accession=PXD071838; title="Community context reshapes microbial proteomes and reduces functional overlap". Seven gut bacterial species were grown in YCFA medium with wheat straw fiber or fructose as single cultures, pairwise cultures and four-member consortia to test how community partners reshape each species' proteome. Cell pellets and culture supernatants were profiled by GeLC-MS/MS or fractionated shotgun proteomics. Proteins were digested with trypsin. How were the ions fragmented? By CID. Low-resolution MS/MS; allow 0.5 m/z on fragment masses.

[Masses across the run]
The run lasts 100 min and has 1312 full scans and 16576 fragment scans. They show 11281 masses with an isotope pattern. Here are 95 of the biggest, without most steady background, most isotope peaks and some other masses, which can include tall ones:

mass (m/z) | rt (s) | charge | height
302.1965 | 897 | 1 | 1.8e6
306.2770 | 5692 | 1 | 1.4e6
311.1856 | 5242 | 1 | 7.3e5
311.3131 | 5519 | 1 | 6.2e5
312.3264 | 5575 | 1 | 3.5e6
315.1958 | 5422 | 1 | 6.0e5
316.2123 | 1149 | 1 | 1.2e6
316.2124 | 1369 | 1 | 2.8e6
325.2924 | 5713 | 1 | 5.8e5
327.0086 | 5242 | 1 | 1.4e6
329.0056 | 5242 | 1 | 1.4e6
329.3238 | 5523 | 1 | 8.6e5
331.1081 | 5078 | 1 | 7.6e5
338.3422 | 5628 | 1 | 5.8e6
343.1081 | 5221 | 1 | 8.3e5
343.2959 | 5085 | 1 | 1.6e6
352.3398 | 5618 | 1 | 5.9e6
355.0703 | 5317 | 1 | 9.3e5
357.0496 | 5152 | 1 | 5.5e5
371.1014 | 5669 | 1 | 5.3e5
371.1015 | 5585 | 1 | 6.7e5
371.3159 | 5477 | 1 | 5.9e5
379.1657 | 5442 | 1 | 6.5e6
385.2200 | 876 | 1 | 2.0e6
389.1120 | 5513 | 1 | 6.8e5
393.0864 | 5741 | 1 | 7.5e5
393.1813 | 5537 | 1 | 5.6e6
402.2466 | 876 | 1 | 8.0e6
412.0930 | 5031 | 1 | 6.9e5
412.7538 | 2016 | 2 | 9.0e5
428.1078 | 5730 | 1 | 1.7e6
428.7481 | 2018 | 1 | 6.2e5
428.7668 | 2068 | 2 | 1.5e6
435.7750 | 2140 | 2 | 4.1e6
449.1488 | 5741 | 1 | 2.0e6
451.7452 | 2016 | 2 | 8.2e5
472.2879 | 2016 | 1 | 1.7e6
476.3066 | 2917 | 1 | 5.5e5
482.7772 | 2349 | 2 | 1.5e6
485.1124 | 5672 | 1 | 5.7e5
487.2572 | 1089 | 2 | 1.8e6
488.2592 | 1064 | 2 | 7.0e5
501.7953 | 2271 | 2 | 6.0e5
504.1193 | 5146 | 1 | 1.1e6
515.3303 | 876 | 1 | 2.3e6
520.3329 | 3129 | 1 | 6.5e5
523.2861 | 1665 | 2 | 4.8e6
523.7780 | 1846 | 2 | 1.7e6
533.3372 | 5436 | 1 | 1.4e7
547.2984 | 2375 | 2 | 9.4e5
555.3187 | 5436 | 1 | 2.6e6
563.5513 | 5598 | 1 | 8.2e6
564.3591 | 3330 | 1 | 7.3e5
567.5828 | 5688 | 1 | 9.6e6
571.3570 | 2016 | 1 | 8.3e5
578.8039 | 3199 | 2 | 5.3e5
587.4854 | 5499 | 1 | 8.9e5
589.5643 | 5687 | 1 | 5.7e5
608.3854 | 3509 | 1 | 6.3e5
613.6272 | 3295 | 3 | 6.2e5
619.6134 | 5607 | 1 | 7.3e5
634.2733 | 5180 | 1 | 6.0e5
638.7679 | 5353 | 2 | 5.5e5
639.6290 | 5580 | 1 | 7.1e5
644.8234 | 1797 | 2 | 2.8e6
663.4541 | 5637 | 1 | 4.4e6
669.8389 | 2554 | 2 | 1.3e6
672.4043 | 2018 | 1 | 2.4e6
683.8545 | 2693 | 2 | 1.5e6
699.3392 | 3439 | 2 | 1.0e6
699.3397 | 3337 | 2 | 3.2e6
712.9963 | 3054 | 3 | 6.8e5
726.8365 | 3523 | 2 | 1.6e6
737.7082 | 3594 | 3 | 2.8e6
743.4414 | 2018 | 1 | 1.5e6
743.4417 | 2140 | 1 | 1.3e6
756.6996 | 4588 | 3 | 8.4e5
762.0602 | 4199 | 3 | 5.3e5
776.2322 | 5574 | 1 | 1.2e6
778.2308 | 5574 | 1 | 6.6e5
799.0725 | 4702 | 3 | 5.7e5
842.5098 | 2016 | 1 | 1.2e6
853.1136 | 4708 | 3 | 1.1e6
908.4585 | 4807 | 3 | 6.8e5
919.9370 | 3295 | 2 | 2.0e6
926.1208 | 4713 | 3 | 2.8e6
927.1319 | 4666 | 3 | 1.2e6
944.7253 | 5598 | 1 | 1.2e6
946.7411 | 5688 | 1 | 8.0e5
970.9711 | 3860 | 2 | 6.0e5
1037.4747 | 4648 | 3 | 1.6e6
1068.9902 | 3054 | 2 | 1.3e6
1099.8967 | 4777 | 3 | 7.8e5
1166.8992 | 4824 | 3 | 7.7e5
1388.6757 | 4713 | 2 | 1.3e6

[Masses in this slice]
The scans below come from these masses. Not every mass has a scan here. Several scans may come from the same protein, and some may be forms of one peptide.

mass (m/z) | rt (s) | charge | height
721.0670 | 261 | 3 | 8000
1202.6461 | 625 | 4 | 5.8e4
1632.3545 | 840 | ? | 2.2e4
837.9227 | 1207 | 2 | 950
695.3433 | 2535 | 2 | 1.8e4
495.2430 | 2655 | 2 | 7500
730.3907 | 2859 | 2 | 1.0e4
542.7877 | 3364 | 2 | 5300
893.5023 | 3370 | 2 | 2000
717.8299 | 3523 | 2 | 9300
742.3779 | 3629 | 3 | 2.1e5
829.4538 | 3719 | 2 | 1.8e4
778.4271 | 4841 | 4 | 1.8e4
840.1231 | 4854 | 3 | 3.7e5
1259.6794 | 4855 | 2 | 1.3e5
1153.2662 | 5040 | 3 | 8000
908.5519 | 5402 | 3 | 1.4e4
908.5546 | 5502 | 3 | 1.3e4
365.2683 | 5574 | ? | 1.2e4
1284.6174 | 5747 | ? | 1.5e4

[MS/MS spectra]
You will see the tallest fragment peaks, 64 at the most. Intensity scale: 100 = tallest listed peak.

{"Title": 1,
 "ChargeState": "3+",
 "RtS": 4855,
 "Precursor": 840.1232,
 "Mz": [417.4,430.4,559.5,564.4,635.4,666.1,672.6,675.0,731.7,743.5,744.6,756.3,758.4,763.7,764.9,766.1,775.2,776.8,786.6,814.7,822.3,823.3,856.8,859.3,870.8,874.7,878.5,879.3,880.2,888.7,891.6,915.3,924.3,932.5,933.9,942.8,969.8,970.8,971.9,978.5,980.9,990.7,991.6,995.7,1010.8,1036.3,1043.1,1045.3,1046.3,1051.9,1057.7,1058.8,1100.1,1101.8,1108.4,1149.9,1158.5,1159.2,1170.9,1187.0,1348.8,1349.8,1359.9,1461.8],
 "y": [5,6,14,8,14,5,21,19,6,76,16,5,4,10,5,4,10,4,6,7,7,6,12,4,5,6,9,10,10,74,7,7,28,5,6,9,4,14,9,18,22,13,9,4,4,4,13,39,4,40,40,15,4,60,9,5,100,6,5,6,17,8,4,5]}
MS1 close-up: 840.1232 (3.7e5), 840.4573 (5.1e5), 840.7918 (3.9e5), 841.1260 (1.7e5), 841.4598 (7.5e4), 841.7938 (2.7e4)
Assignments: 430.4 [y4], 559.5 [y5 +E], 672.6 [y6 +L], 743.5 [y7 +A], 856.8 [y8 +I], 970.8 [y9 +N], 1057.7 [y10 +S], 1170.9 [y11 +L], 814.7 [y15^2], 878.5 [y16^2 +Q], 942.8 [y17^2 +Q], 978.5 [y18^2 +A], 1051.9 [y19^2 +F], 1108.4 [y20^2 +I], 417.4 [b4], 564.4 [b5 +F], 635.4 [b6 +A], 763.7 [b7 +Q], 891.6 [b8 +Q], 990.7 [b9 +V], 1348.8 [b12 +DNE], 675.0 [b12^2], 1461.8 [b13 +L], 731.7 [b13^2], 775.2 [b14^2 +S], 888.7 [b16^2 +NI], 924.3 [b17^2 +A], 980.9 [b18^2 +L], 1045.3 [b19^2 +E], 1101.8 [b20^2 +L], 1158.5 [b21^2 +L], 666.1 [b12-H2O^2], 915.3 [b17-H2O^2], 1036.3 [b19-H2O^2], 744.6 [y7+i], 971.9 [y9+i], 991.6 [b9+i], 1058.8 [y10+i], 1349.8 [b12+i]
Best candidate: GVFIFAQQVDNELSNIALELLGK, probability 99%
Protein: Electron transfer flavoprotein alpha subunit (SAMN02745229_03518, A0A1M6DFY9, Butyrivibrio fibrisolvens)

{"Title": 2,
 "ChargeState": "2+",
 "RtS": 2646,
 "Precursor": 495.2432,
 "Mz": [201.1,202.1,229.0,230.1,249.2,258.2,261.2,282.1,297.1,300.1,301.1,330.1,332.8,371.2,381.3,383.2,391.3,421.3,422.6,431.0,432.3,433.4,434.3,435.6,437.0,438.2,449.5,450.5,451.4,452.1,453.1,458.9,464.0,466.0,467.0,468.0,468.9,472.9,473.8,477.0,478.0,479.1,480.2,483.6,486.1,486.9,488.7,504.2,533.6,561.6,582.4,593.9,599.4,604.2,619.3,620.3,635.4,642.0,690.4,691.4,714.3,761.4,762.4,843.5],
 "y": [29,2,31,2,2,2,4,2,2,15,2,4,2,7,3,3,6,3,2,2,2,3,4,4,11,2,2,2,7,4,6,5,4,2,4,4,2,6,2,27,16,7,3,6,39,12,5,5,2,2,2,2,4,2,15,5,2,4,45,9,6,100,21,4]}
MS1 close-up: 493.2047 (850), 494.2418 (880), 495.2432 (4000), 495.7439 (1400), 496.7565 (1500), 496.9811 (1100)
Assignments: 391.3 [y3 +DEK], 504.2 [y4 +L], 619.3 [y5 +D], 690.4 [y6 +A], 761.4 [y7 +A], 229.0 [b2 +DL], 300.1 [b3 +A], 371.2 [b4 +A], 599.4 [b6 +DL], 714.3 [b7 +D], 258.2 [y2-H2O], 282.1 [b3-H2O], 201.1 [a2], 620.3 [y5+i], 691.4 [y6+i], 762.4 [y7+i]
Best candidate: DLAADLDEK, probability 99%
Protein: Electron transfer flavoprotein alpha subunit (SAMN02745229_03518, A0A1M6DFY9, Butyrivibrio fibrisolvens)

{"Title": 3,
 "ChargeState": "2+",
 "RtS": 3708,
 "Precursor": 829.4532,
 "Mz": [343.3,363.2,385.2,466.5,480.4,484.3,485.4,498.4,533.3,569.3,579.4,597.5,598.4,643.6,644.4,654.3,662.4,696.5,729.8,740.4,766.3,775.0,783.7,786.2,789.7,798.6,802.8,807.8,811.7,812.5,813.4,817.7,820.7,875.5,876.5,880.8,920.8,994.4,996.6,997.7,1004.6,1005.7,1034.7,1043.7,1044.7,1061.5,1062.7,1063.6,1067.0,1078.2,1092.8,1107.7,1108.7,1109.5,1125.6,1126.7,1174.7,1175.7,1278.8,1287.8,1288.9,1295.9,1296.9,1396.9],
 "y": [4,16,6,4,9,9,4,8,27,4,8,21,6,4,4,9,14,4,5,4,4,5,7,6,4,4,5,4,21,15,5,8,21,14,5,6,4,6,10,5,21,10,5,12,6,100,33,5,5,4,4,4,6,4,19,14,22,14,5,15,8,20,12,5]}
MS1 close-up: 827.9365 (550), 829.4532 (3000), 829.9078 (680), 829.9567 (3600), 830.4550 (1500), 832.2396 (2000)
Assignments: 363.2 [y3 +TDK], 533.3 [y5 +GL], 662.4 [y6 +E], 875.5 [y8 +NV], 1004.6 [y9 +E], 1061.5 [y10 +G], 1174.7 [y11 +L], 1287.8 [y12 +L], 484.3 [b5], 597.5 [b6 +L], 654.3 [b7 +G], 783.7 [b8 +E], 996.6 [b10 +NV], 1125.6 [b11 +E], 1295.9 [b13 +GL], 1396.9 [b14 +T], 466.5 [b5-H2O], 579.4 [b6-H2O], 1107.7 [b11-H2O], 1108.7 [b11-NH3], 1278.8 [b13-NH3], 343.3 [a4], 820.7 [precursor-H2O^2], 485.4 [b5+i], 598.4 [b6+i], 876.5 [y8+i], 997.7 [b10+i], 1005.7 [y9+i], 1062.7 [y10+i], 1126.7 [b11+i], 1175.7 [y11+i], 1288.9 [y12+i], 1296.9 [b13+i]
Best candidate: VTAVLLGENVEGLTDK, probability 99%
Protein: Electron transfer flavoprotein alpha subunit (SAMN02745229_03518, A0A1M6DFY9, Butyrivibrio fibrisolvens)

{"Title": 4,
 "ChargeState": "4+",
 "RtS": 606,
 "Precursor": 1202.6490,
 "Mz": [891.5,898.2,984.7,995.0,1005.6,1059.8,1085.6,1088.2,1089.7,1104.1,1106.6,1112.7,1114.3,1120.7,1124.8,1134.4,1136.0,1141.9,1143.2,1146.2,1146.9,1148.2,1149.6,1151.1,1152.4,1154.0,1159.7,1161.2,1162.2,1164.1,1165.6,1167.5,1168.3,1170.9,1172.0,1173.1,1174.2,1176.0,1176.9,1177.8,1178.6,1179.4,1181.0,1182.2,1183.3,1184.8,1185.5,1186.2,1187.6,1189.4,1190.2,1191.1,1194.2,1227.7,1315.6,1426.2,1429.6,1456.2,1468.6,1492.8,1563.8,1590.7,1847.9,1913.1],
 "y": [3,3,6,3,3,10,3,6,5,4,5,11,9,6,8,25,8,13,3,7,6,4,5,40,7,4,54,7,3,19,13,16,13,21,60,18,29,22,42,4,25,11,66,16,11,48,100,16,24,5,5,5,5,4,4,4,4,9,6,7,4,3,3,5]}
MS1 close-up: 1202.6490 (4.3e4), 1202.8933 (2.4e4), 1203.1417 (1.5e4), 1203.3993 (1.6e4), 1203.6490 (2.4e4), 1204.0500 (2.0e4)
Assignments: no ion series assigned
Best candidate: none found

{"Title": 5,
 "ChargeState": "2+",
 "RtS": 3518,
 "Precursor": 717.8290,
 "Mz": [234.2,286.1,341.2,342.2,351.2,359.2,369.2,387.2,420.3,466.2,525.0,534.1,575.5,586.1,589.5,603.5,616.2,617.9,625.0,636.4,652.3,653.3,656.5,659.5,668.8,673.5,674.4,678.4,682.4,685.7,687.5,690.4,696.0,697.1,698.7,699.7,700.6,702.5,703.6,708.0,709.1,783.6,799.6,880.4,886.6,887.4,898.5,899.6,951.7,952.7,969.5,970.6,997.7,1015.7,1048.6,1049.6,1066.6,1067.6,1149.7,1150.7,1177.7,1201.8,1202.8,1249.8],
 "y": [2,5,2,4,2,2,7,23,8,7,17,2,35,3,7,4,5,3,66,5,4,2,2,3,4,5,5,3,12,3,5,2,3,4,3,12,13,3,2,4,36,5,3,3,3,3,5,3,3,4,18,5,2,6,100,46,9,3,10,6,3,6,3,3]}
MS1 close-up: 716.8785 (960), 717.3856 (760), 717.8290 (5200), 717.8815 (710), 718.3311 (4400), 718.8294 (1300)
Assignments: no ion series assigned
Best candidate: no confident match

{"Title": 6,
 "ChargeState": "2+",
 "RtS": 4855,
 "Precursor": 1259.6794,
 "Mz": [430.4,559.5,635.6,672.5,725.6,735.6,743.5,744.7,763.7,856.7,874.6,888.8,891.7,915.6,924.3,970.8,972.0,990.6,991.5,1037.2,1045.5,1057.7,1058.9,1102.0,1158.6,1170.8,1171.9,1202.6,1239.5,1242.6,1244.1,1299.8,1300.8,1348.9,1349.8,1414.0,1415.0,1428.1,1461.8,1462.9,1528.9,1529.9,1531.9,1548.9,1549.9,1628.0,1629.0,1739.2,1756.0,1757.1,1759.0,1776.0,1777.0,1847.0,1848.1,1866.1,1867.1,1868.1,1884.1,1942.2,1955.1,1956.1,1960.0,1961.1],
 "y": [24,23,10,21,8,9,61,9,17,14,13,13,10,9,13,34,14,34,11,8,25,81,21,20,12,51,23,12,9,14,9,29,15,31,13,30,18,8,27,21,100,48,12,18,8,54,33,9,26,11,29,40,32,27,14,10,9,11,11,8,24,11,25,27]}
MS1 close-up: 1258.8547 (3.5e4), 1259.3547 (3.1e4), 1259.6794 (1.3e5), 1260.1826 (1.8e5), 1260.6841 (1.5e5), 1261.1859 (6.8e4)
The same neutral mass as scan 1, at another charge and at about the same time. Shared peaks include that scan's y4, y5, y6, y7, y8, y9, y10 and y11.
Assignments: 430.4 [y4], 559.5 [y5 +E], 672.5 [y6 +L], 743.5 [y7 +A], 856.7 [y8 +I], 970.8 [y9 +N], 1057.7 [y10 +S], 1170.8 [y11 +L], 1299.8 [y12 +E], 1414.0 [y13 +N], 1528.9 [y14 +D], 1628.0 [y15 +V], 1756.0 [y16 +Q], 1884.1 [y17 +Q], 1955.1 [y18 +A], 635.6 [b6], 763.7 [b7 +Q], 891.7 [b8 +Q], 990.6 [b9 +V], 1348.9 [b12 +DNE], 1461.8 [b13 +L], 1548.9 [b14 +S], 1776.0 [b16 +NI], 1847.0 [b17 +A], 1960.0 [b18 +L], 725.6 [y7-H2O], 1866.1 [y17-H2O], 874.6 [b8-NH3], 1202.6 [b11-NH3], 1531.9 [b14-NH3], 1759.0 [b16-NH3], 1942.2 [b18-H2O], 735.6 [a7], 991.5 [b9+i], 1058.9 [y10+i], 1171.9 [y11+i], 1300.8 [y12+i], 1349.8 [b12+i], 1415.0 [y13+i], 1462.9 [b13+i], 1529.9 [y14+i], 1549.9 [b14+i], 1629.0 [y15+i], 1757.1 [y16+i], 1777.0 [b16+i], 1848.1 [b17+i], 1956.1 [y18+i], 1961.1 [b18+i]
Best candidate: GVFIFAQQVDNELSNIALELLGK, probability 99%
Protein: Electron transfer flavoprotein alpha subunit (SAMN02745229_03518, A0A1M6DFY9, Butyrivibrio fibrisolvens)

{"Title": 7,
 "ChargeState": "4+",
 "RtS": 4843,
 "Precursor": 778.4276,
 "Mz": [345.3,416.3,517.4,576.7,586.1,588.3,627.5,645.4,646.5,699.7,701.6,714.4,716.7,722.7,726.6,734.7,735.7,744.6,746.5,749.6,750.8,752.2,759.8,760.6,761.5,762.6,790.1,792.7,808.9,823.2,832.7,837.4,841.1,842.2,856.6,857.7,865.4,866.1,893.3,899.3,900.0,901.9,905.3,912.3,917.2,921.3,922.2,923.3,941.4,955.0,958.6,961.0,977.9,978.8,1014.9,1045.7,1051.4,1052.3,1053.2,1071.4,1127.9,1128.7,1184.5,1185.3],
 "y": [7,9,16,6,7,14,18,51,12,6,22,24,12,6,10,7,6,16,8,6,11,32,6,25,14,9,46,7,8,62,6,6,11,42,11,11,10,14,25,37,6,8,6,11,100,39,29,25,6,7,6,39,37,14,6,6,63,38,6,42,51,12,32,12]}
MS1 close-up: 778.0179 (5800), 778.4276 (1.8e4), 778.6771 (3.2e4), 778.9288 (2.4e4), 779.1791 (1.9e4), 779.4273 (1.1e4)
Assignments: 345.3 [y3 +IGR], 416.3 [y4 +A], 517.4 [y5 +T], 588.3 [y6 +A], 645.4 [y7 +G], 744.6 [y8 +V], 586.1 [b11^2], 699.7 [b13^2 +IN], 837.4 [b15^2 +EF], 1014.9 [b18^2 +KPE], 1127.9 [b20^2 +IL], 752.2 [b20^3], 1184.5 [b21^2 +L], 790.1 [b21^3], 823.2 [b22^3 +V], 842.2 [b23^3 +G], 899.3 [b25^3 +AT], 627.5 [y7-H2O], 1071.4 [b19^2 or b10], 646.5 [y7+i]
Best candidate: TEPYTHALASVINEFKPEILLVGATAIGR, probability 99%
Protein: Electron transfer flavoprotein alpha subunit (SAMN02745229_03518, A0A1M6DFY9, Butyrivibrio fibrisolvens)

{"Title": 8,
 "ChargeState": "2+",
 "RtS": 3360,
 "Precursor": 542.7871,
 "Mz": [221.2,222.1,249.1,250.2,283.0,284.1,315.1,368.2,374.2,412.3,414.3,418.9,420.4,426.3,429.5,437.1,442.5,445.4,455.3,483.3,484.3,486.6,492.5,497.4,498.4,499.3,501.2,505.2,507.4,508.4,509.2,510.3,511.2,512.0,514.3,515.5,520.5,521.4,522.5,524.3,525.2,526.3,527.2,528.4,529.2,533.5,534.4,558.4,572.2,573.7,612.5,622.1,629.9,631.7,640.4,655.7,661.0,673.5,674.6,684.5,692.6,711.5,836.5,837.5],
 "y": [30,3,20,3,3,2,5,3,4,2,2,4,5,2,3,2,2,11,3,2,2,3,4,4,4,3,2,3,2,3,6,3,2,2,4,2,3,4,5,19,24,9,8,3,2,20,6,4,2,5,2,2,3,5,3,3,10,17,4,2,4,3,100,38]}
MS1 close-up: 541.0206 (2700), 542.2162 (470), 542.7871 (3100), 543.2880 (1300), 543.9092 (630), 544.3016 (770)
Assignments: 374.2 [y3 +NIK], 445.4 [y4 +A], 558.4 [y5 +I], 673.5 [y6 +D], 836.5 [y7 +Y], 249.1 [b2 +TF], 412.3 [b3 +Y], 640.4 [b5 +DI], 711.5 [b6 +A], 509.2 [b4-H2O], 221.2 [a2], 533.5 [precursor-H2O^2], 674.6 [y6+i], 837.5 [y7+i]
Best candidate: TFYDIANIK, probability 99%
Protein: Simple sugar transport system permease protein (SAMN02745229_01909, A0A1M5Z291, Butyrivibrio fibrisolvens)

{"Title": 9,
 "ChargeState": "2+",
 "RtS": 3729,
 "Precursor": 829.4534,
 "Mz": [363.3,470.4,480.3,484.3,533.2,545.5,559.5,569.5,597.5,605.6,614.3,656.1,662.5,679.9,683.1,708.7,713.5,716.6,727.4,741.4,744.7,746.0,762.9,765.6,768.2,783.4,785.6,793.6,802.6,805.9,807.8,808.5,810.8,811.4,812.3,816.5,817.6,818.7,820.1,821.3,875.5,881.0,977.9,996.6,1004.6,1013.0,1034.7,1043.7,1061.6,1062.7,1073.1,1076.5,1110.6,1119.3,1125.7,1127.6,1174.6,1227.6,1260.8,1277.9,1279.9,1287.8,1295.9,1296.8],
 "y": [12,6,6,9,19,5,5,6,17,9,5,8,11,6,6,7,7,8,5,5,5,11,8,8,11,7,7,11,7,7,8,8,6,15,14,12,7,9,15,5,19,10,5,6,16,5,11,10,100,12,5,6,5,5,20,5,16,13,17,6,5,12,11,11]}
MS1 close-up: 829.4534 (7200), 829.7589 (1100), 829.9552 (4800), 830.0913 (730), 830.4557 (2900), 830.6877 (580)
Same precursor as scan 3 and at about the same time. Shared peaks include that scan's y3, y5, y6, y8, y9, y10, y11 and y12.
Assignments: 363.3 [y3 +TDK], 533.2 [y5 +GL], 662.5 [y6 +E], 875.5 [y8 +NV], 1004.6 [y9 +E], 1061.6 [y10 +G], 1174.6 [y11 +L], 1287.8 [y12 +L], 484.3 [b5], 597.5 [b6 +L], 783.4 [b8 +GE], 996.6 [b10 +NV], 1125.7 [b11 +E], 1295.9 [b13 +GL], 1043.7 [y10-H2O], 765.6 [b8-H2O], 1277.9 [b13-H2O], 569.5 [a6], 1062.7 [y10+i], 1296.8 [b13+i]
Best candidate: VTAVLLGENVEGLTDK, probability 99%
Protein: Electron transfer flavoprotein alpha subunit (SAMN02745229_03518, A0A1M6DFY9, Butyrivibrio fibrisolvens)

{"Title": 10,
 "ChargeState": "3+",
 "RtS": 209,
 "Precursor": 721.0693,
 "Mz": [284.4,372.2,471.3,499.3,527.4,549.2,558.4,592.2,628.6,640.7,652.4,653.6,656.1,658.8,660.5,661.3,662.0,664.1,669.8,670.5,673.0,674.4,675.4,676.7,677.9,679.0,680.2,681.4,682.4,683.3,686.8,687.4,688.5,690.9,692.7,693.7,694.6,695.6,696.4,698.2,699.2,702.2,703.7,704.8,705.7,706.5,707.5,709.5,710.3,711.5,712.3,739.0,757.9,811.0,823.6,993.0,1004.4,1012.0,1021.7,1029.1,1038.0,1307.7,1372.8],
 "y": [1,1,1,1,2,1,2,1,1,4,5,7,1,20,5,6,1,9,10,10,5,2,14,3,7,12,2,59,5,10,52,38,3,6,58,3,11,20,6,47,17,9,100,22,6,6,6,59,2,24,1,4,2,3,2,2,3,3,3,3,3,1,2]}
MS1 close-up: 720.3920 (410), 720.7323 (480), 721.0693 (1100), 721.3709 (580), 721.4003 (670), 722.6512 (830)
Assignments: no ion series assigned
Best candidate: unassigned

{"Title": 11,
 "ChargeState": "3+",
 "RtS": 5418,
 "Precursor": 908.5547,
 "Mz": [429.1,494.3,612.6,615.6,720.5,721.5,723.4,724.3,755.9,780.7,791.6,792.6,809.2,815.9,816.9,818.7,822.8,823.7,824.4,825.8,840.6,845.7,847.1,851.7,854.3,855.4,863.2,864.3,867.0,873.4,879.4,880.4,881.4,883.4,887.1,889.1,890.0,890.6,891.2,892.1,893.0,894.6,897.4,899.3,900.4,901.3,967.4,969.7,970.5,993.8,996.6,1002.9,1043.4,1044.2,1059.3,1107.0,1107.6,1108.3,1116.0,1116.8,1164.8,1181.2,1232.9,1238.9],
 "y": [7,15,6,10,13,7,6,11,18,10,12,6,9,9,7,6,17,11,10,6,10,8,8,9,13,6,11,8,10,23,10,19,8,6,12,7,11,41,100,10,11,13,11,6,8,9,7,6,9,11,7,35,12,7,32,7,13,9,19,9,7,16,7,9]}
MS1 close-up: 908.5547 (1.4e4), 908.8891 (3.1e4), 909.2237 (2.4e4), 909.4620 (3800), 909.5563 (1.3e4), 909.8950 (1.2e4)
Assignments: 494.3 [y4], 720.5 [y6 +LL], 791.6 [y7 +A], 1164.8 [y10 +FLL], 880.4 [b9], 724.3 [b15^2], 780.7 [b16^2 +L], 854.3 [b17^2 +F], 967.4 [b19^2 +LL], 1002.9 [b20^2 +A], 1059.3 [b21^2 +L], 1116.0 [b22^2 +L], 1232.9 [b24^2 +YA], 993.8 [b20-H2O^2 or b10], 721.5 [y6+i], 792.6 [y7+i], 881.4 [b9+i]
Best candidate: SGTVAGFIFIGALIVLFLLALLYALK, probability 90%
Protein: Oligopeptide transport system ATP-binding protein (SAMN02745229_00299, A0A1M5QFV2, Butyrivibrio fibrisolvens)

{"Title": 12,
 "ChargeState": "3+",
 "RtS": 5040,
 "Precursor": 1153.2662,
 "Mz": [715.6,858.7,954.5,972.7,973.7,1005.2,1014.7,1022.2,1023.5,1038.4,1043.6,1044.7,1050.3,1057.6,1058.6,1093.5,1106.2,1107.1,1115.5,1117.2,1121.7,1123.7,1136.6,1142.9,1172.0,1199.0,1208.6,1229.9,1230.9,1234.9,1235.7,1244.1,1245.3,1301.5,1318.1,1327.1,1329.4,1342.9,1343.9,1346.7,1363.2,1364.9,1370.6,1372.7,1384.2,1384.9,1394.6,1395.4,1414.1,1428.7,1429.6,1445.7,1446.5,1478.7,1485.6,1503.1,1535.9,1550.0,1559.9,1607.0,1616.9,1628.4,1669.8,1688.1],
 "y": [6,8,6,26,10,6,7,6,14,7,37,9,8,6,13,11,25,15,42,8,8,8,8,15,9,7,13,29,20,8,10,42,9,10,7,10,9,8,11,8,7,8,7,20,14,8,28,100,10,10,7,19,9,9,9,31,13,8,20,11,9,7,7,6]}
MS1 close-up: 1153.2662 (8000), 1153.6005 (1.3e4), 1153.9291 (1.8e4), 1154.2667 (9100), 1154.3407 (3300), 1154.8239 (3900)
Assignments: no ion series assigned
Best candidate: unassigned

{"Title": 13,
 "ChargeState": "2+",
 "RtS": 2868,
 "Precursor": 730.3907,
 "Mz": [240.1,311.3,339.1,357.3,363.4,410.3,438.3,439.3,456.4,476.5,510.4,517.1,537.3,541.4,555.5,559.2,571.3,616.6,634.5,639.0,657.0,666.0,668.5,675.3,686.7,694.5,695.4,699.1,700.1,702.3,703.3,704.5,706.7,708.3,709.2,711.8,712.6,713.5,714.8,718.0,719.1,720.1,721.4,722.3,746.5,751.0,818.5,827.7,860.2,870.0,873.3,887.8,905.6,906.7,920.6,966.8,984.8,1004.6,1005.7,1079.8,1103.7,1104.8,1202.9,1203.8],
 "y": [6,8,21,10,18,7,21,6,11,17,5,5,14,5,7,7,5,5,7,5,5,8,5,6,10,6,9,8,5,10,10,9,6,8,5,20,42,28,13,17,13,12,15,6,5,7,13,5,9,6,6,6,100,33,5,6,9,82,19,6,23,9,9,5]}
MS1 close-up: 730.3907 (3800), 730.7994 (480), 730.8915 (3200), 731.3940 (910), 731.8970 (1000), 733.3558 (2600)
Assignments: 363.4 [y3 +TSR], 476.5 [y4 +I], 818.5 [y7 +DNI], 905.6 [y8 +S], 1004.6 [y9 +V], 1103.7 [y10 +V], 1202.9 [y11 +V], 666.0 [y12^2 +Q], 357.3 [b3 +EQV], 456.4 [b4 +V], 555.5 [b5 +V], 240.1 [b2-H2O], 339.1 [b3-H2O], 438.3 [b4-H2O], 537.3 [b5-H2O], 1079.8 [b10-H2O], 721.4 [precursor-H2O^2], 906.7 [y8+i], 1005.7 [y9+i], 1104.8 [y10+i], 1203.8 [y11+i]
Best candidate: EQVVVSDNIITSR, probability 99%
Protein: 4-methyl-5(B-hydroxyethyl)-thiazole monophosphate biosynthesis (SAMN02745229_01015, A0A1M5WDL4, Butyrivibrio fibrisolvens)

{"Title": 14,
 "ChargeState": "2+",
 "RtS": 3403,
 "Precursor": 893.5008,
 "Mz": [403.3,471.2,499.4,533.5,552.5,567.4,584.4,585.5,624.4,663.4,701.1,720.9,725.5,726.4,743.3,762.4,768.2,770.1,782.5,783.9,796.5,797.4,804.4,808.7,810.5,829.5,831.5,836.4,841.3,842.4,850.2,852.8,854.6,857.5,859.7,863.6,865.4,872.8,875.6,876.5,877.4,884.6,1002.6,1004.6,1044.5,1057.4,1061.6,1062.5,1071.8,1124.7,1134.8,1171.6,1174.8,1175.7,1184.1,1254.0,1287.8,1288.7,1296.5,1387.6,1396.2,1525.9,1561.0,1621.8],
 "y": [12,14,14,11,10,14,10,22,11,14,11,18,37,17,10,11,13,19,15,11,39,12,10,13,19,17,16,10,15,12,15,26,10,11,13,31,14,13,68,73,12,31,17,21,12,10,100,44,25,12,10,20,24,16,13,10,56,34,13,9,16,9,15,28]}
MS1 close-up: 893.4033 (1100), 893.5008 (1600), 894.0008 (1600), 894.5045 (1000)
Relative to scan 9, this peptide measures about 128.09 Da heavier. Shared peaks include scan 9's y5, y8, y9, y10, y11 and y12. Moved by the same mass: scan 9's b6 to 725.5 (b7 here), b10 to 1124.7 (b11 here).
Assignments: 533.5 [y5], 875.6 [y8 +NVE], 1004.6 [y9 +E], 1061.6 [y10 +G], 1174.8 [y11 +L], 1287.8 [y12 +L], 829.5 [y16^2], 499.4 [b5], 725.5 [b7 +LL], 782.5 [b8 +G], 1124.7 [b11 +ENV], 857.5 [y8-H2O], 884.6 [precursor-H2O^2], 726.4 [b7+i], 1062.5 [y10+i], 1175.7 [y11+i], 1288.7 [y12+i]
Best candidate: KVTAVLLGENVEGLTDK, probability 99%
Protein: Electron transfer flavoprotein alpha subunit (SAMN02745229_03518, A0A1M6DFY9, Butyrivibrio fibrisolvens)

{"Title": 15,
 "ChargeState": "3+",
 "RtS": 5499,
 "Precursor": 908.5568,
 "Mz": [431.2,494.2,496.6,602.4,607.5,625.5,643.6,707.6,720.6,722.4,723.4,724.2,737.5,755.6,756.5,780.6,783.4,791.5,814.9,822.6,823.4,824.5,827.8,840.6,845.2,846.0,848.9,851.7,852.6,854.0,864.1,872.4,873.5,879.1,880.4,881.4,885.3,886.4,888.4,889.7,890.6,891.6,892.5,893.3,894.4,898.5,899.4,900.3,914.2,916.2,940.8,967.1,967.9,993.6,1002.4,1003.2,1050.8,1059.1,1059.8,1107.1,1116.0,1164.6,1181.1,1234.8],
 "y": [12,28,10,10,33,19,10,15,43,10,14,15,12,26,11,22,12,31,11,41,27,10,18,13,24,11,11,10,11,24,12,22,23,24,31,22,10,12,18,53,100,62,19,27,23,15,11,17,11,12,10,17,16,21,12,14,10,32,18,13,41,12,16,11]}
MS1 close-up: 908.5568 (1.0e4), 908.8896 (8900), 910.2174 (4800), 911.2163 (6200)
The same precursor as scan 11. Recurring here: that scan's b17^2, b19^2, b21^2, b22^2, y4, y6, y7 and y10.
Assignments: 494.2 [y4], 607.5 [y5 +L], 720.6 [y6 +L], 791.5 [y7 +A], 1164.6 [y10 +FLL], 880.4 [b9], 993.6 [b10 +I], 1234.8 [b13 +GAL], 724.2 [b15^2 +IV], 780.6 [b16^2 +L], 854.0 [b17^2 +F], 967.1 [b19^2 +LL], 1059.1 [b21^2 +AL], 1116.0 [b22^2 +L], 602.4 [b7-H2O], 881.4 [b9+i]
Best candidate: SGTVAGFIFIGALIVLFLLALLYALK, probability 90%
Protein: Oligopeptide transport system ATP-binding protein (SAMN02745229_00299, A0A1M5QFV2, Butyrivibrio fibrisolvens)

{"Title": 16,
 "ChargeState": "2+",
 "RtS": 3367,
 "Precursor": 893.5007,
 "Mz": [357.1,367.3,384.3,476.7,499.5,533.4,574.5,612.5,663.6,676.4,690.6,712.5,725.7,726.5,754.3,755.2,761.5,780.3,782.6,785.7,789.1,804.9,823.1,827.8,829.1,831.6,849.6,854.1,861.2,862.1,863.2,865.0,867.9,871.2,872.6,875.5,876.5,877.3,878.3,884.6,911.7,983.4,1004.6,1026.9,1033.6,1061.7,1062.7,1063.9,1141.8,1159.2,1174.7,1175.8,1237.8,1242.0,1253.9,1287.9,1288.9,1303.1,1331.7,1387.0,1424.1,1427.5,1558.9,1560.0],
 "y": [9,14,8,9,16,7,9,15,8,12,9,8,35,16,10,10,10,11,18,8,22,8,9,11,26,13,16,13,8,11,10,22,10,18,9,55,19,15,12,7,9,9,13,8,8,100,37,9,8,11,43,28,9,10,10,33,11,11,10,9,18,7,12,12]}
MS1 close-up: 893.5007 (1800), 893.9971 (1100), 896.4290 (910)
Same precursor as scan 14. The peaks in common include scan 14's b7, b8, y5, y8, y9, y10, y11 and y12.
Assignments: 533.4 [y5], 761.5 [y7 +VE], 875.5 [y8 +N], 1004.6 [y9 +E], 1061.7 [y10 +G], 1174.7 [y11 +L], 1287.9 [y12 +L], 1558.9 [y15 +TAV], 780.3 [y15^2], 499.5 [b5], 612.5 [b6 +L], 725.7 [b7 +L], 782.6 [b8 +G], 911.7 [b9 +E], 1253.9 [b12 +NVE], 712.5 [b14^2 +GL], 884.6 [precursor-H2O^2], 726.5 [b7+i], 876.5 [y8+i], 1062.7 [y10+i], 1175.8 [y11+i], 1288.9 [y12+i], 1560.0 [y15+i]
Best candidate: KVTAVLLGENVEGLTDK, probability 99%
Protein: Electron transfer flavoprotein alpha subunit (SAMN02745229_03518, A0A1M6DFY9, Butyrivibrio fibrisolvens)

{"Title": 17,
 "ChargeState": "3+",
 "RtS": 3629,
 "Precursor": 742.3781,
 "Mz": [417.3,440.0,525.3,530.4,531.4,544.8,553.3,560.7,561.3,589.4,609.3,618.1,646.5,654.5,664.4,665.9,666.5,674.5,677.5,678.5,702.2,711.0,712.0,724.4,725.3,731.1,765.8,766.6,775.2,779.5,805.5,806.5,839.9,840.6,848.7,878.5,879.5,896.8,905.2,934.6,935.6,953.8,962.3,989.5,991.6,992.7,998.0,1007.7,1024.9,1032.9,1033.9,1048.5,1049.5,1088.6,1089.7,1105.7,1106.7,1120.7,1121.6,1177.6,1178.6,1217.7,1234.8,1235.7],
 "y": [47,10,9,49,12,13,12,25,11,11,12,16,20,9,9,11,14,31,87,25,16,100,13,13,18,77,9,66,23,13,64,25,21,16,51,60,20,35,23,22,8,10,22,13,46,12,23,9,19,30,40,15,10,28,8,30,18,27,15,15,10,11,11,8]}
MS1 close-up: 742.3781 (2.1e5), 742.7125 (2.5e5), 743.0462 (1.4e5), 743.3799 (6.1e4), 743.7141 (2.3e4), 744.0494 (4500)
Assignments: no ion series assigned
Best candidate: unidentified

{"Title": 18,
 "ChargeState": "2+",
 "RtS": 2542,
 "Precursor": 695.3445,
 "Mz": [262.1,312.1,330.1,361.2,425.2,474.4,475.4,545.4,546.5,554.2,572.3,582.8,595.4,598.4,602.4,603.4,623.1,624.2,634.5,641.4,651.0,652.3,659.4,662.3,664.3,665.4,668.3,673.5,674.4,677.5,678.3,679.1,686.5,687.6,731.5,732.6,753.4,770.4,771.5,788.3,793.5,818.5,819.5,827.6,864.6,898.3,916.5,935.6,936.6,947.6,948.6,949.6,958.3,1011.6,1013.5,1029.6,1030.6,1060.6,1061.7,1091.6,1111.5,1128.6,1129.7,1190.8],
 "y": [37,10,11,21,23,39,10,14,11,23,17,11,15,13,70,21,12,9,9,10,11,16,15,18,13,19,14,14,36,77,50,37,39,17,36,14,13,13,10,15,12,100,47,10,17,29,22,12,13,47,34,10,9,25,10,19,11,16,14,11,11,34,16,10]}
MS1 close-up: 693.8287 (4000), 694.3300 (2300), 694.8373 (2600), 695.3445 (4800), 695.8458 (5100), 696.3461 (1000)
Assignments: 262.1 [y2 +SR], 361.2 [y3 +V], 474.4 [y4 +L], 545.4 [y5 +A], 602.4 [y6 +G], 731.5 [y7 +E], 818.5 [y8 +S], 947.6 [y9 +E], 1060.6 [y10 +L], 595.4 [y11^2 +E], 330.1 [b3 +EAE], 572.3 [b5 +LE], 659.4 [b6 +S], 788.3 [b7 +E], 916.5 [b9 +GA], 1029.6 [b10 +L], 1128.6 [b11 +V], 425.2 [b4-H2O], 641.4 [b6-H2O], 770.4 [b7-H2O], 686.5 [precursor-H2O^2], 475.4 [y4+i], 603.4 [y6+i], 732.6 [y7+i], 819.5 [y8+i], 948.6 [y9+i], 1030.6 [b10+i], 1129.7 [b11+i]
Best candidate: EAELESEGALVSR, probability 99%
Protein: 4-methyl-5(B-hydroxyethyl)-thiazole monophosphate biosynthesis (SAMN02745229_01015, A0A1M5WDL4, Butyrivibrio fibrisolvens)

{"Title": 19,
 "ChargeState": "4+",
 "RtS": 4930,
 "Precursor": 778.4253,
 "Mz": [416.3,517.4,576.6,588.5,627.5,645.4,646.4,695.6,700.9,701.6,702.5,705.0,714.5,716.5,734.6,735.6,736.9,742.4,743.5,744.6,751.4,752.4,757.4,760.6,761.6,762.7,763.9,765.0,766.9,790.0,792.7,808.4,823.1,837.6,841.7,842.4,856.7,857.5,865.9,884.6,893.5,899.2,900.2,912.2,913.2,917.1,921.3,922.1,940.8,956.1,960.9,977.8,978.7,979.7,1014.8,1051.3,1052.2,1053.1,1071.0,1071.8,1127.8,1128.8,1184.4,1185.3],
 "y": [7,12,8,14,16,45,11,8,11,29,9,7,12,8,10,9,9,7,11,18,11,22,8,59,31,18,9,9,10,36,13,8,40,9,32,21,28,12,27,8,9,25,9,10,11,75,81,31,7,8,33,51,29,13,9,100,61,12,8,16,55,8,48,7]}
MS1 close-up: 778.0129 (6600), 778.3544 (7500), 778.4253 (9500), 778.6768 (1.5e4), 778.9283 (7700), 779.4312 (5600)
Same precursor as scan 7. Recurring here: that scan's b21^2, b21^3, b22^3, y4, y5, y6, y7 and y8.
Assignments: 416.3 [y4], 517.4 [y5 +T], 588.5 [y6 +A], 645.4 [y7 +G], 744.6 [y8 +V], 837.6 [b15^2], 1014.8 [b18^2 +KPE], 1071.0 [b19^2 +I], 1127.8 [b20^2 +L], 752.4 [b20^3], 1184.4 [b21^2 +L], 790.0 [b21^3], 823.1 [b22^3 +V], 865.9 [b24^3 +GA], 627.5 [y7-H2O], 857.5 [y9 or y16^2], 960.9 [b27^3 or y27^3], 646.4 [y7+i]
Best candidate: TEPYTHALASVINEFKPEILLVGATAIGR, probability 99%
Protein: Electron transfer flavoprotein alpha subunit (SAMN02745229_03518, A0A1M6DFY9, Butyrivibrio fibrisolvens)

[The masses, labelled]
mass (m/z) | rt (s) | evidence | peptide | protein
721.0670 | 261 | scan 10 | unknown | -
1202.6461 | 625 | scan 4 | unknown | -
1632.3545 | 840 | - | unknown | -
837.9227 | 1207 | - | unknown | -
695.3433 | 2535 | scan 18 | EAELESEGALVSR | 4-methyl-5(B-hydroxyethyl)-thiazole monophosphate biosynthesis (A0A1M5WDL4)
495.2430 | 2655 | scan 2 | DLAADLDEK | Electron transfer flavoprotein alpha subunit (A0A1M6DFY9)
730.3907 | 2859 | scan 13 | EQVVVSDNIITSR | 4-methyl-5(B-hydroxyethyl)-thiazole monophosphate biosynthesis (A0A1M5WDL4)
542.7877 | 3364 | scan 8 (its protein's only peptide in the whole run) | TFYDIANIK | Simple sugar transport system permease protein (A0A1M5Z291) (rests on one peptide)
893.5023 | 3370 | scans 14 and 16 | KVTAVLLGENVEGLTDK | Electron transfer flavoprotein alpha subunit (A0A1M6DFY9)
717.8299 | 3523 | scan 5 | unknown | -
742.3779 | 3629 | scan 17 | unknown | -
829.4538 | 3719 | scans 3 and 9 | VTAVLLGENVEGLTDK | Electron transfer flavoprotein alpha subunit (A0A1M6DFY9)
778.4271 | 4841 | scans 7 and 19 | TEPYTHALASVINEFKPEILLVGATAIGR | Electron transfer flavoprotein alpha subunit (A0A1M6DFY9)
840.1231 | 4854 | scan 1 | GVFIFAQQVDNELSNIALELLGK | Electron transfer flavoprotein alpha subunit (A0A1M6DFY9)
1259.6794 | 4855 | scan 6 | GVFIFAQQVDNELSNIALELLGK | Electron transfer flavoprotein alpha subunit (A0A1M6DFY9)
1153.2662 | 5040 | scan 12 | unknown | -
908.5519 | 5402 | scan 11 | SGTVAGFIFIGALIVLFLLALLYALK | Oligopeptide transport system ATP-binding protein (A0A1M5QFV2)
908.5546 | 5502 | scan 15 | SGTVAGFIFIGALIVLFLLALLYALK | Oligopeptide transport system ATP-binding protein (A0A1M5QFV2)
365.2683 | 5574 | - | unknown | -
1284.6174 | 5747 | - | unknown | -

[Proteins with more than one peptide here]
- Scans 1, 2, 3, 6, 7, 9, 14, 16 and 19: 5 peptides of Electron transfer flavoprotein alpha subunit (SAMN02745229_03518, A0A1M6DFY9, Butyrivibrio fibrisolvens). These scans cover residues 8-30, 33-58 and 80-108 of its 351 residues.
- Scans 13 and 18: 2 peptides of 4-methyl-5(B-hydroxyethyl)-thiazole monophosphate biosynthesis (SAMN02745229_01015, A0A1M5WDL4, Butyrivibrio fibrisolvens). These scans cover residues 133-158 of its 191 residues.